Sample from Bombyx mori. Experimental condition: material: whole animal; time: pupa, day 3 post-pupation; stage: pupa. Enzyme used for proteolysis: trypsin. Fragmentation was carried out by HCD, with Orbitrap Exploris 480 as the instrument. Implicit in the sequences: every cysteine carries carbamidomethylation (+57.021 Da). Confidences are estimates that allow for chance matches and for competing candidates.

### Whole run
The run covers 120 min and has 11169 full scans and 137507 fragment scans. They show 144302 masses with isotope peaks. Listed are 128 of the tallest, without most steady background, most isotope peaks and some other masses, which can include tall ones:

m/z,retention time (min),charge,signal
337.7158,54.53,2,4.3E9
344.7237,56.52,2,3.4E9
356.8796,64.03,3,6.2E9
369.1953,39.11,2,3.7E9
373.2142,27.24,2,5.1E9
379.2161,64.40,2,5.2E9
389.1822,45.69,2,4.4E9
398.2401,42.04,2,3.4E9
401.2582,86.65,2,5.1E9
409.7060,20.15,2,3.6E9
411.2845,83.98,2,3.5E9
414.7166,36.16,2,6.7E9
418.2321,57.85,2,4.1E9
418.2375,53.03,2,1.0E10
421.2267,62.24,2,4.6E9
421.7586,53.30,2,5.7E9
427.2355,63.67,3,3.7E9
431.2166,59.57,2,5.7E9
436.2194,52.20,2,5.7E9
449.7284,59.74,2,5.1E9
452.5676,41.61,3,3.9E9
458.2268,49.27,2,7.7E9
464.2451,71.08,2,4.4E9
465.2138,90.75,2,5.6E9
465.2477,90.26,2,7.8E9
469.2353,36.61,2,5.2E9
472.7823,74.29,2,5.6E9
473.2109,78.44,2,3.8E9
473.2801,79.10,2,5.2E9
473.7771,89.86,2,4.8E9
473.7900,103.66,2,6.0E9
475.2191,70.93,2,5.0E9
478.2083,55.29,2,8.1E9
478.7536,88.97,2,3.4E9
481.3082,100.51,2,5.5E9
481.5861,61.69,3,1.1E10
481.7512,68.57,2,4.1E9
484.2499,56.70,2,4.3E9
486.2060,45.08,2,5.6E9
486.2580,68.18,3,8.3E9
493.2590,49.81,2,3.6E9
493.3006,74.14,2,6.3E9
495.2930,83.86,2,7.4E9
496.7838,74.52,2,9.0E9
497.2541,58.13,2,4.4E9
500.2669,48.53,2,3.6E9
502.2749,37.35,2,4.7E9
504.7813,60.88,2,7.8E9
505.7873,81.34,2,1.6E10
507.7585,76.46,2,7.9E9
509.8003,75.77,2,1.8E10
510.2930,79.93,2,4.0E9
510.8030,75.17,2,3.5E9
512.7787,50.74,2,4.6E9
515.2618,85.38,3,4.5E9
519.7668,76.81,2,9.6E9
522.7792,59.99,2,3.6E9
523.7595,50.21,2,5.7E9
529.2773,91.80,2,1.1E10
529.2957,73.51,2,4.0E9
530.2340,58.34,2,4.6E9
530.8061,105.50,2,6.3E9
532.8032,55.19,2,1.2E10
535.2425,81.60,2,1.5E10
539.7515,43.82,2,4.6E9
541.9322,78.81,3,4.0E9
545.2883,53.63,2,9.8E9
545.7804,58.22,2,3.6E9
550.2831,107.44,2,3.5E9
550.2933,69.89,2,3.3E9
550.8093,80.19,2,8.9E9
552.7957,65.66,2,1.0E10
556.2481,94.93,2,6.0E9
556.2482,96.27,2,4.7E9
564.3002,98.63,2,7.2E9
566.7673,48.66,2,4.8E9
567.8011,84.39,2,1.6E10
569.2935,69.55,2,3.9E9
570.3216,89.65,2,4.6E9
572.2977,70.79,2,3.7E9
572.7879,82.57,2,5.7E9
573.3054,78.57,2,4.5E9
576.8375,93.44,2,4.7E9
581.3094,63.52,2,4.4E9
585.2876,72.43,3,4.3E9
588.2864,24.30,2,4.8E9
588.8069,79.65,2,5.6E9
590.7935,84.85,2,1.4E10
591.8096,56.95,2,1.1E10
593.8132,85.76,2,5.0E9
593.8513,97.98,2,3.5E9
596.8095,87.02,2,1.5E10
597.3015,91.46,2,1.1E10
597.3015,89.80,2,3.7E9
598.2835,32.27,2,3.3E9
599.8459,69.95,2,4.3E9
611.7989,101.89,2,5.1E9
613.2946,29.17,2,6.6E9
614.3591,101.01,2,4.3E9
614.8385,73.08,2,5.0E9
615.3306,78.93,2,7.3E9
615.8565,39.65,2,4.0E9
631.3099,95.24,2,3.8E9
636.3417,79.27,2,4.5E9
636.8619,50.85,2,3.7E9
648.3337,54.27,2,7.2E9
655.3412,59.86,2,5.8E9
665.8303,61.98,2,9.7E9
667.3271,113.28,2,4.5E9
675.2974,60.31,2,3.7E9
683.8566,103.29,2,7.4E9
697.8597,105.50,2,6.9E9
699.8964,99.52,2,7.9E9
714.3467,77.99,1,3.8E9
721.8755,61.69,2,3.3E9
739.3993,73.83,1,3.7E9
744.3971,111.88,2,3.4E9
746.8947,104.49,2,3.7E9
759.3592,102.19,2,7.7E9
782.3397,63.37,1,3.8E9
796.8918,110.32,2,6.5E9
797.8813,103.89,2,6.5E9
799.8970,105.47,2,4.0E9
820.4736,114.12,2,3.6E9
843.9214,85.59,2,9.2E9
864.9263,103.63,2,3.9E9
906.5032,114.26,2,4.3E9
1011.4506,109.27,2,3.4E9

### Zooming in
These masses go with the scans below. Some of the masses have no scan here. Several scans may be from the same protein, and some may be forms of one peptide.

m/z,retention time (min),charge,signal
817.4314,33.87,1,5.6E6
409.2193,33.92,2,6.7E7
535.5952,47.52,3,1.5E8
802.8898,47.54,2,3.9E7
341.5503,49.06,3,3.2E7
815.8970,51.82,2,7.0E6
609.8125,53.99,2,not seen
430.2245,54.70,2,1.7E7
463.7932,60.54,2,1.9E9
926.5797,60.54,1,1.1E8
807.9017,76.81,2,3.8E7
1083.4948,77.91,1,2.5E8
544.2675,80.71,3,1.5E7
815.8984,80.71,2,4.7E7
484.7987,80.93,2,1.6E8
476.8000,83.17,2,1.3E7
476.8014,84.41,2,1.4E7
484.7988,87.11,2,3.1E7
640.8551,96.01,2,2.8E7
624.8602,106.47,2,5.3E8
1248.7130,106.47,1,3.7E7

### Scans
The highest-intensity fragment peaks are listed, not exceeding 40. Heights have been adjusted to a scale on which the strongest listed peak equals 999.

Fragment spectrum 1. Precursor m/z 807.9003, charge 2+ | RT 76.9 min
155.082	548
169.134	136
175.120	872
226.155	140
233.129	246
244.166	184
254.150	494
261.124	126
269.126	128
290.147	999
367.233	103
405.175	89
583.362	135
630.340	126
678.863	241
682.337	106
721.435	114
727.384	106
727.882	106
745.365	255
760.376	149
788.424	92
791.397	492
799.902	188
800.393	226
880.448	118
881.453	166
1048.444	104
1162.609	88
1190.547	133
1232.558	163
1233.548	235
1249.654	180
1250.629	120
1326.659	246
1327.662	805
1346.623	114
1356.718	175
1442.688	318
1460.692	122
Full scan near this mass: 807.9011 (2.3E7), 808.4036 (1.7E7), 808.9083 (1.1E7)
Shortlist: {"(+26.02)-AGVLGQMEELRDDR": "tentative"}
From: Myosin heavy chain, muscle (A0A8R2LWM4), if the peptide is right
Peak labels: 175.120 y(1), 290.147 y(2), 405.175 y(3), 155.082 b(2), 254.150 b(3), 367.233 b(4), 226.155 a(3)

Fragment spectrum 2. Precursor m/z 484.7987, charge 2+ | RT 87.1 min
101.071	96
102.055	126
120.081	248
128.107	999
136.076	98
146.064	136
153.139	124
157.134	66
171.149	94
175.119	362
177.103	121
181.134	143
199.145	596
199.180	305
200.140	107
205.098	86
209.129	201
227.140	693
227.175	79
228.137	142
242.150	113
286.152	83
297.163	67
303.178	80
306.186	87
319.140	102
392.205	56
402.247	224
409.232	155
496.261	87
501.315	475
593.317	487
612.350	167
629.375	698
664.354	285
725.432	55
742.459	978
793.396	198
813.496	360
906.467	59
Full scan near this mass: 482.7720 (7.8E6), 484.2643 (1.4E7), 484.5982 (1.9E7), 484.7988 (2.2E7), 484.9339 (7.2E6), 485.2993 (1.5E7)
Shortlist: {"(+42.01)-LALQVVQR": "fairly confident"}
From: Myosin heavy chain, muscle (A0A8R2LWM4)
Peak labels: 175.119 y(1), 303.178 y(2), 402.247 y(3), 501.315 y(4), 629.375 y(5), 742.459 y(6), 813.496 y(7), 227.140 b(2), 286.152 y(2)-NH3, 612.350 y(5)-NH3, 725.432 y(6)-NH3, 209.129 b(2)-H2O, 128.107 a(1), 199.145 a(2), 200.140 internal QV-CO, 228.137 internal QV, 242.150 internal LQ, 101.071 Q immonium

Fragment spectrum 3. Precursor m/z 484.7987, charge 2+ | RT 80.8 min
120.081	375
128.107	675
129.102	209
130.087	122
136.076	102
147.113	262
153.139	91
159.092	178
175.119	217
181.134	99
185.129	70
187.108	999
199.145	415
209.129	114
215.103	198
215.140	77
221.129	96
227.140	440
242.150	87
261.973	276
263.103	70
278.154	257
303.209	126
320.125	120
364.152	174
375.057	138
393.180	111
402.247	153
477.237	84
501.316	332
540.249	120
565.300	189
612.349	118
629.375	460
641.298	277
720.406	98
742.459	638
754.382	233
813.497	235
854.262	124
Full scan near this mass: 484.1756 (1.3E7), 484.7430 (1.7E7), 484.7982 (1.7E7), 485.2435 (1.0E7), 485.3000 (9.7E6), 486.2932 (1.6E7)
The same precursor as scan 2, but 6 min earlier. Shared peaks include that scan's b(2), y(1), y(3), y(4), y(5), y(6) and y(7).
Shortlist: {"(+42.01)-LALQVVQR": "leaning"}
From: Myosin heavy chain, muscle (A0A8R2LWM4), if the peptide is right
Peak labels: 175.119 y(1), 402.247 y(3), 501.316 y(4), 629.375 y(5), 742.459 y(6), 813.497 y(7), 227.140 b(2), 612.349 y(5)-NH3, 209.129 b(2)-H2O, 128.107 a(1), 199.145 a(2), 185.129 internal AL, 242.150 internal LQ

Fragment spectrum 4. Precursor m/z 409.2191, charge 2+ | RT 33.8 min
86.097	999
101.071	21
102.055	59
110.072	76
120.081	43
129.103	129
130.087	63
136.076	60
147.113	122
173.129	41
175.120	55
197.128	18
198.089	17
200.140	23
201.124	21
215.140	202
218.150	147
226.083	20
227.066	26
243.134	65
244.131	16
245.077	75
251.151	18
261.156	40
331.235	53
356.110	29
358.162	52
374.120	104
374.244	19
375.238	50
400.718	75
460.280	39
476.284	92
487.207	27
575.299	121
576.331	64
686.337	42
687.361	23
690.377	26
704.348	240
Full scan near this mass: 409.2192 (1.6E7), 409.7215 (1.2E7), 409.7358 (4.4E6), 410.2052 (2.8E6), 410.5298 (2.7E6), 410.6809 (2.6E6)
Shortlist: {"IEDEIAK": "confident"}
From: Myosin heavy chain, muscle (A0A8R2LWM4)
Peak labels: 147.113 y(1), 218.150 y(2), 331.235 y(3), 460.280 y(4), 704.348 y(6), 243.134 b(2), 358.162 b(3), 487.207 b(4), 129.103 y(1)-H2O, 130.087 y(1)-NH3, 200.140 y(2)-H2O, 201.124 y(2)-NH3, 686.337 y(6)-H2O, 215.140 a(2), 227.066 internal ED-H2O, 245.077 internal ED, 356.110 internal EDE-H2O, 374.120 internal EDE, 86.097 L/I immonium, 102.055 E immonium

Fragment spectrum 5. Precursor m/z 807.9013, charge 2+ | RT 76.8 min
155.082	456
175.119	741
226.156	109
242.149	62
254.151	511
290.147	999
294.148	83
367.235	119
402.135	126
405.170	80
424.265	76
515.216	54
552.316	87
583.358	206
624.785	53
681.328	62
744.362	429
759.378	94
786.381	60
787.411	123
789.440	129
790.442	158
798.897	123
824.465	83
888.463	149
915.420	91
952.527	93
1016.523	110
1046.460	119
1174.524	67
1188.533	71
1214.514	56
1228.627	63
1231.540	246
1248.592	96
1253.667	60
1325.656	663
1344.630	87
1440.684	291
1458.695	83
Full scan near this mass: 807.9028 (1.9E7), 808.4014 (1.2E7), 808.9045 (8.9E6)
Shortlist: {"(+26.02)-AGVLGQMEELRDDR": "fairly confident"}
From: Myosin heavy chain, muscle (A0A8R2LWM4)
Peak labels: 175.119 y(1), 290.147 y(2), 405.170 y(3), 624.785 y(10)²⁺, 681.328 y(11)²⁺, 759.378 y(13)²⁺, 155.082 b(2), 254.151 b(3), 367.235 b(4), 552.316 b(6), 1325.656 b(12), 1440.684 b(13), 786.381 y(6)-NH3, 915.420 y(7)-NH3, 1046.460 y(8)-NH3, 1174.524 y(9)-NH3, 1231.540 y(10)-NH3, 1344.630 y(11)-NH3, 226.156 a(3), 798.897 precursor-H2O²⁺

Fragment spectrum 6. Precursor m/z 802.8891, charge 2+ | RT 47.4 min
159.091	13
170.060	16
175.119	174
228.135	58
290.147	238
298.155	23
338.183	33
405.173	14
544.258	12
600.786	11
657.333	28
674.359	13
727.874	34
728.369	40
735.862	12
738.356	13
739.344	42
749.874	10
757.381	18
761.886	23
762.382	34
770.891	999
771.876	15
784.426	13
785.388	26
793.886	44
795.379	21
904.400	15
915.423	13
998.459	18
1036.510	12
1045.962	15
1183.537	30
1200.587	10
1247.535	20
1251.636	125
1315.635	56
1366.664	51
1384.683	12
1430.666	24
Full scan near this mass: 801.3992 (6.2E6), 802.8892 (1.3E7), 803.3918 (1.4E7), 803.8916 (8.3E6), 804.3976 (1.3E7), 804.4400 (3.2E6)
Against scan 5, the neutral mass is about 10.02 Da lighter. The peaks in common include that scan's y(1), y(2) and y(3). Moved by the same mass: that scan's b(12) to 1315.635, b(13) to 1430.666.
Shortlist: {"AGVLGQM(+15.99)EELRDDR": "fairly confident"}
From: Myosin heavy chain, muscle (A0A8R2LWM4)
Peak labels: 175.119 y(1), 290.147 y(2), 405.173 y(3), 674.359 y(5), 228.135 b(3), 1315.635 b(12), 1430.666 b(13), 657.333 y(5)-NH3, 785.388 y(6)-H2O, 915.423 y(7)-NH3, 1247.535 y(10)-NH3, 1251.636 b(12)-CH4SO, 1366.664 b(13)-CH4SO, 770.891 precursor-CH4SO²⁺, 793.886 precursor-H2O²⁺

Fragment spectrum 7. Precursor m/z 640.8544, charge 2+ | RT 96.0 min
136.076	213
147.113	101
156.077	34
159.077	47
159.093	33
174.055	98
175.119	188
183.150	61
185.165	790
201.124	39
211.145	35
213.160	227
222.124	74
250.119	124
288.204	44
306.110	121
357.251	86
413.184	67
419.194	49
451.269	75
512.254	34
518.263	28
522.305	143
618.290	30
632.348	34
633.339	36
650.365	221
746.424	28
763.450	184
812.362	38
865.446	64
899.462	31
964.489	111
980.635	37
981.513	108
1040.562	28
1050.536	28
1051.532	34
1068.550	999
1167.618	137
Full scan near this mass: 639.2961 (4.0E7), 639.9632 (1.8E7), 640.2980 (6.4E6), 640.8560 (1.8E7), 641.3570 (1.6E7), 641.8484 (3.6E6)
Shortlist: {"IVSW(+31.99)LQAYIR": "fairly confident"}
From: Myosin heavy chain, muscle (A0A8R2LWM4)
Peak labels: 175.119 y(1), 288.204 y(2), 451.269 y(3), 522.305 y(4), 650.365 y(5), 763.450 y(6), 981.513 y(7), 1068.550 y(8), 1167.618 y(9), 213.160 b(2), 518.263 b(4), 633.339 y(5)-NH3, 746.424 y(6)-NH3, 964.489 y(7)-NH3, 1050.536 y(8)-H2O, 1051.532 y(8)-NH3, 185.165 a(2), 632.348 precursor-NH3²⁺, 306.110 internal SW(+31.99), 419.194 internal SW(+31.99)L, 136.076 Y immonium, 159.093 W immonium

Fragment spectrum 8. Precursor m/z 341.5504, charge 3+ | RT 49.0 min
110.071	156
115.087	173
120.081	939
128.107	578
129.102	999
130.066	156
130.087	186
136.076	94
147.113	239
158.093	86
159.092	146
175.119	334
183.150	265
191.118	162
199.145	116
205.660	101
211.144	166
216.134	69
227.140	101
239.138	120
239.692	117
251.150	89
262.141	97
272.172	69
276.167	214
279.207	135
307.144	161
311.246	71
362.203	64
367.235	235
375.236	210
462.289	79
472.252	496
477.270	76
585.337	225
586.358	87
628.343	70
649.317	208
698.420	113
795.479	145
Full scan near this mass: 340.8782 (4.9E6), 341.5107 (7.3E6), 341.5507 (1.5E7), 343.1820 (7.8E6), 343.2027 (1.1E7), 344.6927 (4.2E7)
Shortlist: {"VKPLLN(-17.03)VTR": "leaning"}
From: Myosin heavy chain, muscle (A0A8R2LWM4), if the peptide is right
Peak labels: 175.119 y(1), 276.167 y(2), 375.236 y(3), 472.252 y(4), 585.337 y(5), 698.420 y(6), 795.479 y(7), 462.289 y(8)²⁺, 158.093 y(1)-NH3, 211.144 b(2)-NH3

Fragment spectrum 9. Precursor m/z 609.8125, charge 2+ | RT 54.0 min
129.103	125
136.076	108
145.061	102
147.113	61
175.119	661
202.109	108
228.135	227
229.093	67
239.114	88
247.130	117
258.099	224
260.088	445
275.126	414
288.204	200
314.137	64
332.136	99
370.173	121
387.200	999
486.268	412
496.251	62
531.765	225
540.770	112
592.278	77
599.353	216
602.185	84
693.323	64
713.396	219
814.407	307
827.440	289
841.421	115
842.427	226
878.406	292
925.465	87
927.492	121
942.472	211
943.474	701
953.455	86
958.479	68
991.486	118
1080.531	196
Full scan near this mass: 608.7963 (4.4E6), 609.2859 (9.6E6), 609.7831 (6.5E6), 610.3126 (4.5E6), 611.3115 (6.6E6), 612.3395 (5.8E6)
Compared with scan 6, this peptide measures about 386.15 Da lighter. The peaks in common include scan 6's b(3) and y(1). Moved by the same mass: scan 6's y(5) to 288.204 (y(2) here).
Shortlist: {"AGVLGQM(+15.99)EELR": "confident"}
From: Myosin heavy chain, muscle (A0A8R2LWM4)
Peak labels: 175.119 y(1), 288.204 y(2), 693.323 y(5), 878.406 y(7), 991.486 y(8), 496.251 y(8)²⁺, 228.135 b(3), 814.407 y(7)-CH4SO, 927.492 y(8)-CH4SO
Further peaks fit a co-eluting peptide: SGDMNNLVPDR, 2+, precursor 609.28. Ions: 145.061 b(2), 260.088 b(3), 387.200 y(3), 486.268 y(4), 599.353 y(5), 713.396 y(6), 827.440 y(7), 958.479 y(8)

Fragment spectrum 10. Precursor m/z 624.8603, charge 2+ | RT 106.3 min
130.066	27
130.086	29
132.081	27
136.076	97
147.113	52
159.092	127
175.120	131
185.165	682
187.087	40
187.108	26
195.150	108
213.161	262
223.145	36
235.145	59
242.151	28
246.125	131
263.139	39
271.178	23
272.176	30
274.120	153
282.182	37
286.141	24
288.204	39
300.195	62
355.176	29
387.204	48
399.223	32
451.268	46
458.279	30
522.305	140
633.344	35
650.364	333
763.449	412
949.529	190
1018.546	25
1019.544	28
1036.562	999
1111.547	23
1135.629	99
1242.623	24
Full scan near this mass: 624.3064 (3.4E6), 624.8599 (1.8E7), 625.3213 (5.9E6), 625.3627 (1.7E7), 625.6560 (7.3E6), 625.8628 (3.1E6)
Compared with scan 7, the neutral mass is about 31.99 Da lighter. The peaks in common include that scan's b(2), y(1), y(2), y(3), y(4), y(5) and y(6). Moved by the same mass: scan 7's y(7) to 949.529, y(8) to 1036.562, y(9) to 1135.629.
Shortlist: {"IVSWLQAYIR": "confident"}
From: Myosin heavy chain, muscle (A0A8R2LWM4)
Peak labels: 175.120 y(1), 288.204 y(2), 451.268 y(3), 522.305 y(4), 650.364 y(5), 763.449 y(6), 949.529 y(7), 1036.562 y(8), 1135.629 y(9), 213.161 b(2), 300.195 b(3), 271.178 y(2)-NH3, 633.344 y(5)-NH3, 1018.546 y(8)-H2O, 1019.544 y(8)-NH3, 195.150 b(2)-H2O, 282.182 b(3)-H2O, 185.165 a(2), 187.108 internal VS, 242.151 internal LQ, 246.125 internal SW-CO, 274.120 internal SW, 387.204 internal SWL, 136.076 Y immonium, 159.092 W immonium

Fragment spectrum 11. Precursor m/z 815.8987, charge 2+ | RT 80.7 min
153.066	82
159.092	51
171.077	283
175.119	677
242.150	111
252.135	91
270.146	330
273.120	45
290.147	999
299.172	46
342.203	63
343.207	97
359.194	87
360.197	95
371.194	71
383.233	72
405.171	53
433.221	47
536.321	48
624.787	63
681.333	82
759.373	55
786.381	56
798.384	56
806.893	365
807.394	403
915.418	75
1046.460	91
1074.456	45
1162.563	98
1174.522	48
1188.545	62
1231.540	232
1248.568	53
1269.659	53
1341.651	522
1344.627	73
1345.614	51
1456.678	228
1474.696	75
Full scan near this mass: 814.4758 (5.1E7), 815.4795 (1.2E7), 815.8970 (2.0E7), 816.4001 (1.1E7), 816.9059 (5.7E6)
Compared with scan 5, the neutral mass is about 15.99 Da heavier. Shared peaks include that scan's y(1), y(2), y(3), y(10)²⁺, y(11)²⁺ and y(13)²⁺. Shifted by that mass: that scan's b(2) to 171.077, b(3) to 270.146, b(4) to 383.233, b(12) to 1341.651, b(13) to 1456.678.
Shortlist: {"(+42.01)-AGVLGQMEELRDDR": "fairly confident"}
From: Myosin heavy chain, muscle (A0A8R2LWM4)
Peak labels: 175.119 y(1), 290.147 y(2), 405.171 y(3), 1248.568 y(10), 624.787 y(10)²⁺, 681.333 y(11)²⁺, 759.373 y(13)²⁺, 171.077 b(2), 270.146 b(3), 383.233 b(4), 1341.651 b(12), 1456.678 b(13), 273.120 y(2)-NH3, 786.381 y(6)-NH3, 915.418 y(7)-NH3, 1046.460 y(8)-NH3, 1174.522 y(9)-NH3, 1231.540 y(10)-NH3, 1344.627 y(11)-NH3, 153.066 b(2)-H2O, 252.135 b(3)-H2O, 242.150 a(3), 806.893 precursor-H2O²⁺, 299.172 internal LGQ, 807.394 precursor-H2O²⁺ M+1

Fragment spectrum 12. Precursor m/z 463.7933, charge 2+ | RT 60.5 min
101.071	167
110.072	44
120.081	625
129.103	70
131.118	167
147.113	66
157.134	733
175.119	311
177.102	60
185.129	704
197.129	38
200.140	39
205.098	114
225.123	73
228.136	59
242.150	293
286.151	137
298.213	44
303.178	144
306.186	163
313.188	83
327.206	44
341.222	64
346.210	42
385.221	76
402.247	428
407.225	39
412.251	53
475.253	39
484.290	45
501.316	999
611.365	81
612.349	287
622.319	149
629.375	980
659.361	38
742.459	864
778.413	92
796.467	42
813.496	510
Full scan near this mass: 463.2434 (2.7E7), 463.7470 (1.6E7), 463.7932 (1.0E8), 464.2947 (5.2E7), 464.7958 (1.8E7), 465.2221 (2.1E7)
Compared with scan 2, this peptide measures about 42.01 Da lighter. Shared peaks include that scan's y(1), y(2), y(3), y(4), y(5), y(6) and y(7). Shifted by that mass: that scan's b(2) to 185.129.
Shortlist: {"LALQVVQR": "confident"}
From: Myosin heavy chain, muscle (A0A8R2LWM4)
Peak labels: 175.119 y(1), 303.178 y(2), 402.247 y(3), 501.316 y(4), 629.375 y(5), 742.459 y(6), 813.496 y(7), 185.129 b(2), 298.213 b(3), 286.151 y(2)-NH3, 385.221 y(3)-NH3, 484.290 y(4)-NH3, 612.349 y(5)-NH3, 796.467 y(7)-NH3, 157.134 a(2), 200.140 internal QV-CO, 228.136 internal QV, 242.150 internal LQ, 313.188 internal ALQ, 327.206 internal QVV, 341.222 internal LQV, 101.071 Q immonium
Further peaks fit a co-eluting peptide: FGVFEQAK, 2+, precursor 463.24. Ions: 147.113 y(1), 205.098 b(2), 346.210 y(3), 475.253 y(4), 622.319 y(5), 778.413 y(7)

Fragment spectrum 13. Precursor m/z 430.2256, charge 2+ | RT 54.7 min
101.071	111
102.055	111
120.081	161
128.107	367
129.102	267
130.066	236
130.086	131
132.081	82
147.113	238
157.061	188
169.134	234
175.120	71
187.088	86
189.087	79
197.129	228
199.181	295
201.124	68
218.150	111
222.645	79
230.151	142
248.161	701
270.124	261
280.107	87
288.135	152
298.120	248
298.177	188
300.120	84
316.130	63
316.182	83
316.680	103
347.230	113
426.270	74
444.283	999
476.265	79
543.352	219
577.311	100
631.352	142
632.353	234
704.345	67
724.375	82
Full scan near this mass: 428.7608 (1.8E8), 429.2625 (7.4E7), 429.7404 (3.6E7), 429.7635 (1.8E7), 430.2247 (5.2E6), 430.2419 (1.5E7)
Shortlist: {"(+42.01)-IEDEIAK": "tentative"}
From: Myosin heavy chain, muscle (A0A8R2LWM4), if the peptide is right
Peak labels: 147.113 y(1), 218.150 y(2), 704.345 y(6), 129.102 y(1)-H2O, 130.086 y(1)-NH3, 201.124 y(2)-NH3, 128.107 a(1), 102.055 E immonium

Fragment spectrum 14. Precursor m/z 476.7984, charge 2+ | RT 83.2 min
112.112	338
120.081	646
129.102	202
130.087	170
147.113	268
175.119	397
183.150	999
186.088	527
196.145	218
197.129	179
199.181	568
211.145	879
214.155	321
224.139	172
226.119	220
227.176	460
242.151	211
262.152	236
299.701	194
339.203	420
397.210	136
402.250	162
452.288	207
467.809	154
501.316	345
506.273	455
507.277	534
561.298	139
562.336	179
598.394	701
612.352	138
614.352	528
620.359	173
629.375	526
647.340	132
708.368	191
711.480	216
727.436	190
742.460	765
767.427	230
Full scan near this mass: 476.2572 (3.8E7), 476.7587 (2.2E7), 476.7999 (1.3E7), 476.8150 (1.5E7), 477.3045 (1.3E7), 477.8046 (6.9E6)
Against scan 12, this peptide measures about 26.01 Da heavier. Recurring here: that scan's y(1), y(3), y(4), y(5) and y(6). Moved by the same mass: scan 12's b(2) to 211.145.
Shortlist: {"(+26.02)-LALQVVQR": "fairly confident"}
From: Myosin heavy chain, muscle (A0A8R2LWM4)
Peak labels: 175.119 y(1), 402.250 y(3), 501.316 y(4), 629.375 y(5), 742.460 y(6), 211.145 b(2), 452.288 b(4), 612.352 y(5)-NH3, 112.112 a(1), 183.150 a(2)

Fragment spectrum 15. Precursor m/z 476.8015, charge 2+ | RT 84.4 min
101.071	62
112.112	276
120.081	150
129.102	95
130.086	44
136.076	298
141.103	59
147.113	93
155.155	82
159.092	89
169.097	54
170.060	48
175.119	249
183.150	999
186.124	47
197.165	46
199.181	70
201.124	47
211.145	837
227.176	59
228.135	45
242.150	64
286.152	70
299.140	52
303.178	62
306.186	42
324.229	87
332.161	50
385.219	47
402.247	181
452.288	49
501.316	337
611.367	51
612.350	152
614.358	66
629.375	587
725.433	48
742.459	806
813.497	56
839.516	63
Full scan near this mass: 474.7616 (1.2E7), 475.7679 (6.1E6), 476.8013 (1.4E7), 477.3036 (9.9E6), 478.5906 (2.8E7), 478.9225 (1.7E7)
The same precursor as scan 14. Recurring here: that scan's b(2), b(4), y(1), y(3), y(4), y(5) and y(6).
Shortlist: {"(+26.02)-LALQVVQR": "fairly confident"}
From: Myosin heavy chain, muscle (A0A8R2LWM4)
Peak labels: 175.119 y(1), 303.178 y(2), 402.247 y(3), 501.316 y(4), 629.375 y(5), 742.459 y(6), 813.497 y(7), 211.145 b(2), 324.229 b(3), 452.288 b(4), 286.152 y(2)-NH3, 385.219 y(3)-NH3, 612.350 y(5)-NH3, 725.433 y(6)-NH3, 112.112 a(1), 183.150 a(2), 228.135 internal QV, 242.150 internal LQ, 101.071 Q immonium

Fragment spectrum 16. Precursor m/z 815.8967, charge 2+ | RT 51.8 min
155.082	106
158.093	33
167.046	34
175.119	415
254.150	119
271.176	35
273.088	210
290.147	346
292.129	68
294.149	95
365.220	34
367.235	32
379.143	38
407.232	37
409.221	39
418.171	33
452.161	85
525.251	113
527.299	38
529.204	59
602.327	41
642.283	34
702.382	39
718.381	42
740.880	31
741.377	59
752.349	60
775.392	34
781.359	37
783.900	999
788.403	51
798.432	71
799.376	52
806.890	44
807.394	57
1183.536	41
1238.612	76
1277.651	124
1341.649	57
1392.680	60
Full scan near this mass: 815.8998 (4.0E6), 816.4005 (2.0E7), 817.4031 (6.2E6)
Shortlist: {"(+26.02)-AGVLGQM(+15.99)EELRDDR": "tentative"}
From: Myosin heavy chain, muscle (A0A8R2LWM4), if the peptide is right
Peak labels: 175.119 y(1), 290.147 y(2), 155.082 b(2), 254.150 b(3), 367.235 b(4), 1341.649 b(12), 158.093 y(1)-NH3, 1277.651 b(12)-CH4SO, 1392.680 b(13)-CH4SO, 783.900 precursor-CH4SO²⁺, 806.890 precursor-H2O²⁺, 807.394 precursor-H2O²⁺ M+1

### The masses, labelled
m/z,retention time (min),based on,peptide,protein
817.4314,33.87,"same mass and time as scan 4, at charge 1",IEDEIAK,"Myosin heavy chain, muscle (A0A8R2LWM4)"
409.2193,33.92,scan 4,IEDEIAK,"Myosin heavy chain, muscle (A0A8R2LWM4)"
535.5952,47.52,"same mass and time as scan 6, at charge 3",AGVLGQM(+15.99)EELRDDR,"Myosin heavy chain, muscle (A0A8R2LWM4)"
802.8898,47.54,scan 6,AGVLGQM(+15.99)EELRDDR,"Myosin heavy chain, muscle (A0A8R2LWM4)"
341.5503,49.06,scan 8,VKPLLN(-17.03)VTR (uncertain),"Myosin heavy chain, muscle (A0A8R2LWM4), if the peptide is right"
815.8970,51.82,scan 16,(+26.02)-AGVLGQM(+15.99)EELRDDR (only a guess),"Myosin heavy chain, muscle (A0A8R2LWM4), if the peptide is right"
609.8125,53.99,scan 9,AGVLGQM(+15.99)EELR,"Myosin heavy chain, muscle (A0A8R2LWM4)"
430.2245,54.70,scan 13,(+42.01)-IEDEIAK (only a guess),"Myosin heavy chain, muscle (A0A8R2LWM4), if the peptide is right"
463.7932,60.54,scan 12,LALQVVQR,"Myosin heavy chain, muscle (A0A8R2LWM4)"
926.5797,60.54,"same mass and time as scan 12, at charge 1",LALQVVQR,"Myosin heavy chain, muscle (A0A8R2LWM4)"
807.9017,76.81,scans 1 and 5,(+26.02)-AGVLGQMEELRDDR,"Myosin heavy chain, muscle (A0A8R2LWM4)"
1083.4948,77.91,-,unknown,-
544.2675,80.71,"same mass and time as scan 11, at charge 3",(+42.01)-AGVLGQMEELRDDR,"Myosin heavy chain, muscle (A0A8R2LWM4)"
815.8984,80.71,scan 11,(+42.01)-AGVLGQMEELRDDR,"Myosin heavy chain, muscle (A0A8R2LWM4)"
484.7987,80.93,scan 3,(+42.01)-LALQVVQR (uncertain),"Myosin heavy chain, muscle (A0A8R2LWM4), if the peptide is right"
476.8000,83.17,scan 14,(+26.02)-LALQVVQR,"Myosin heavy chain, muscle (A0A8R2LWM4)"
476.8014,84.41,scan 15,(+26.02)-LALQVVQR,"Myosin heavy chain, muscle (A0A8R2LWM4)"
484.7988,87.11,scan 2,(+42.01)-LALQVVQR,"Myosin heavy chain, muscle (A0A8R2LWM4)"
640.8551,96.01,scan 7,IVSW(+31.99)LQAYIR,"Myosin heavy chain, muscle (A0A8R2LWM4)"
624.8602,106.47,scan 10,IVSWLQAYIR,"Myosin heavy chain, muscle (A0A8R2LWM4)"
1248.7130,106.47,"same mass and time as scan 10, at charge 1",IVSWLQAYIR,"Myosin heavy chain, muscle (A0A8R2LWM4)"

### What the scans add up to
- Scans 2, 4, 5, 6, 7, 9, 10, 11, 12, 14 and 15: 5 peptides of Myosin heavy chain, muscle (A0A8R2LWM4). These scans cover residues 770-783, 787-796, 812-819 and 848-854 of its 1965 residues. Scans 1, 3, 8, 13 and 16 may belong here too.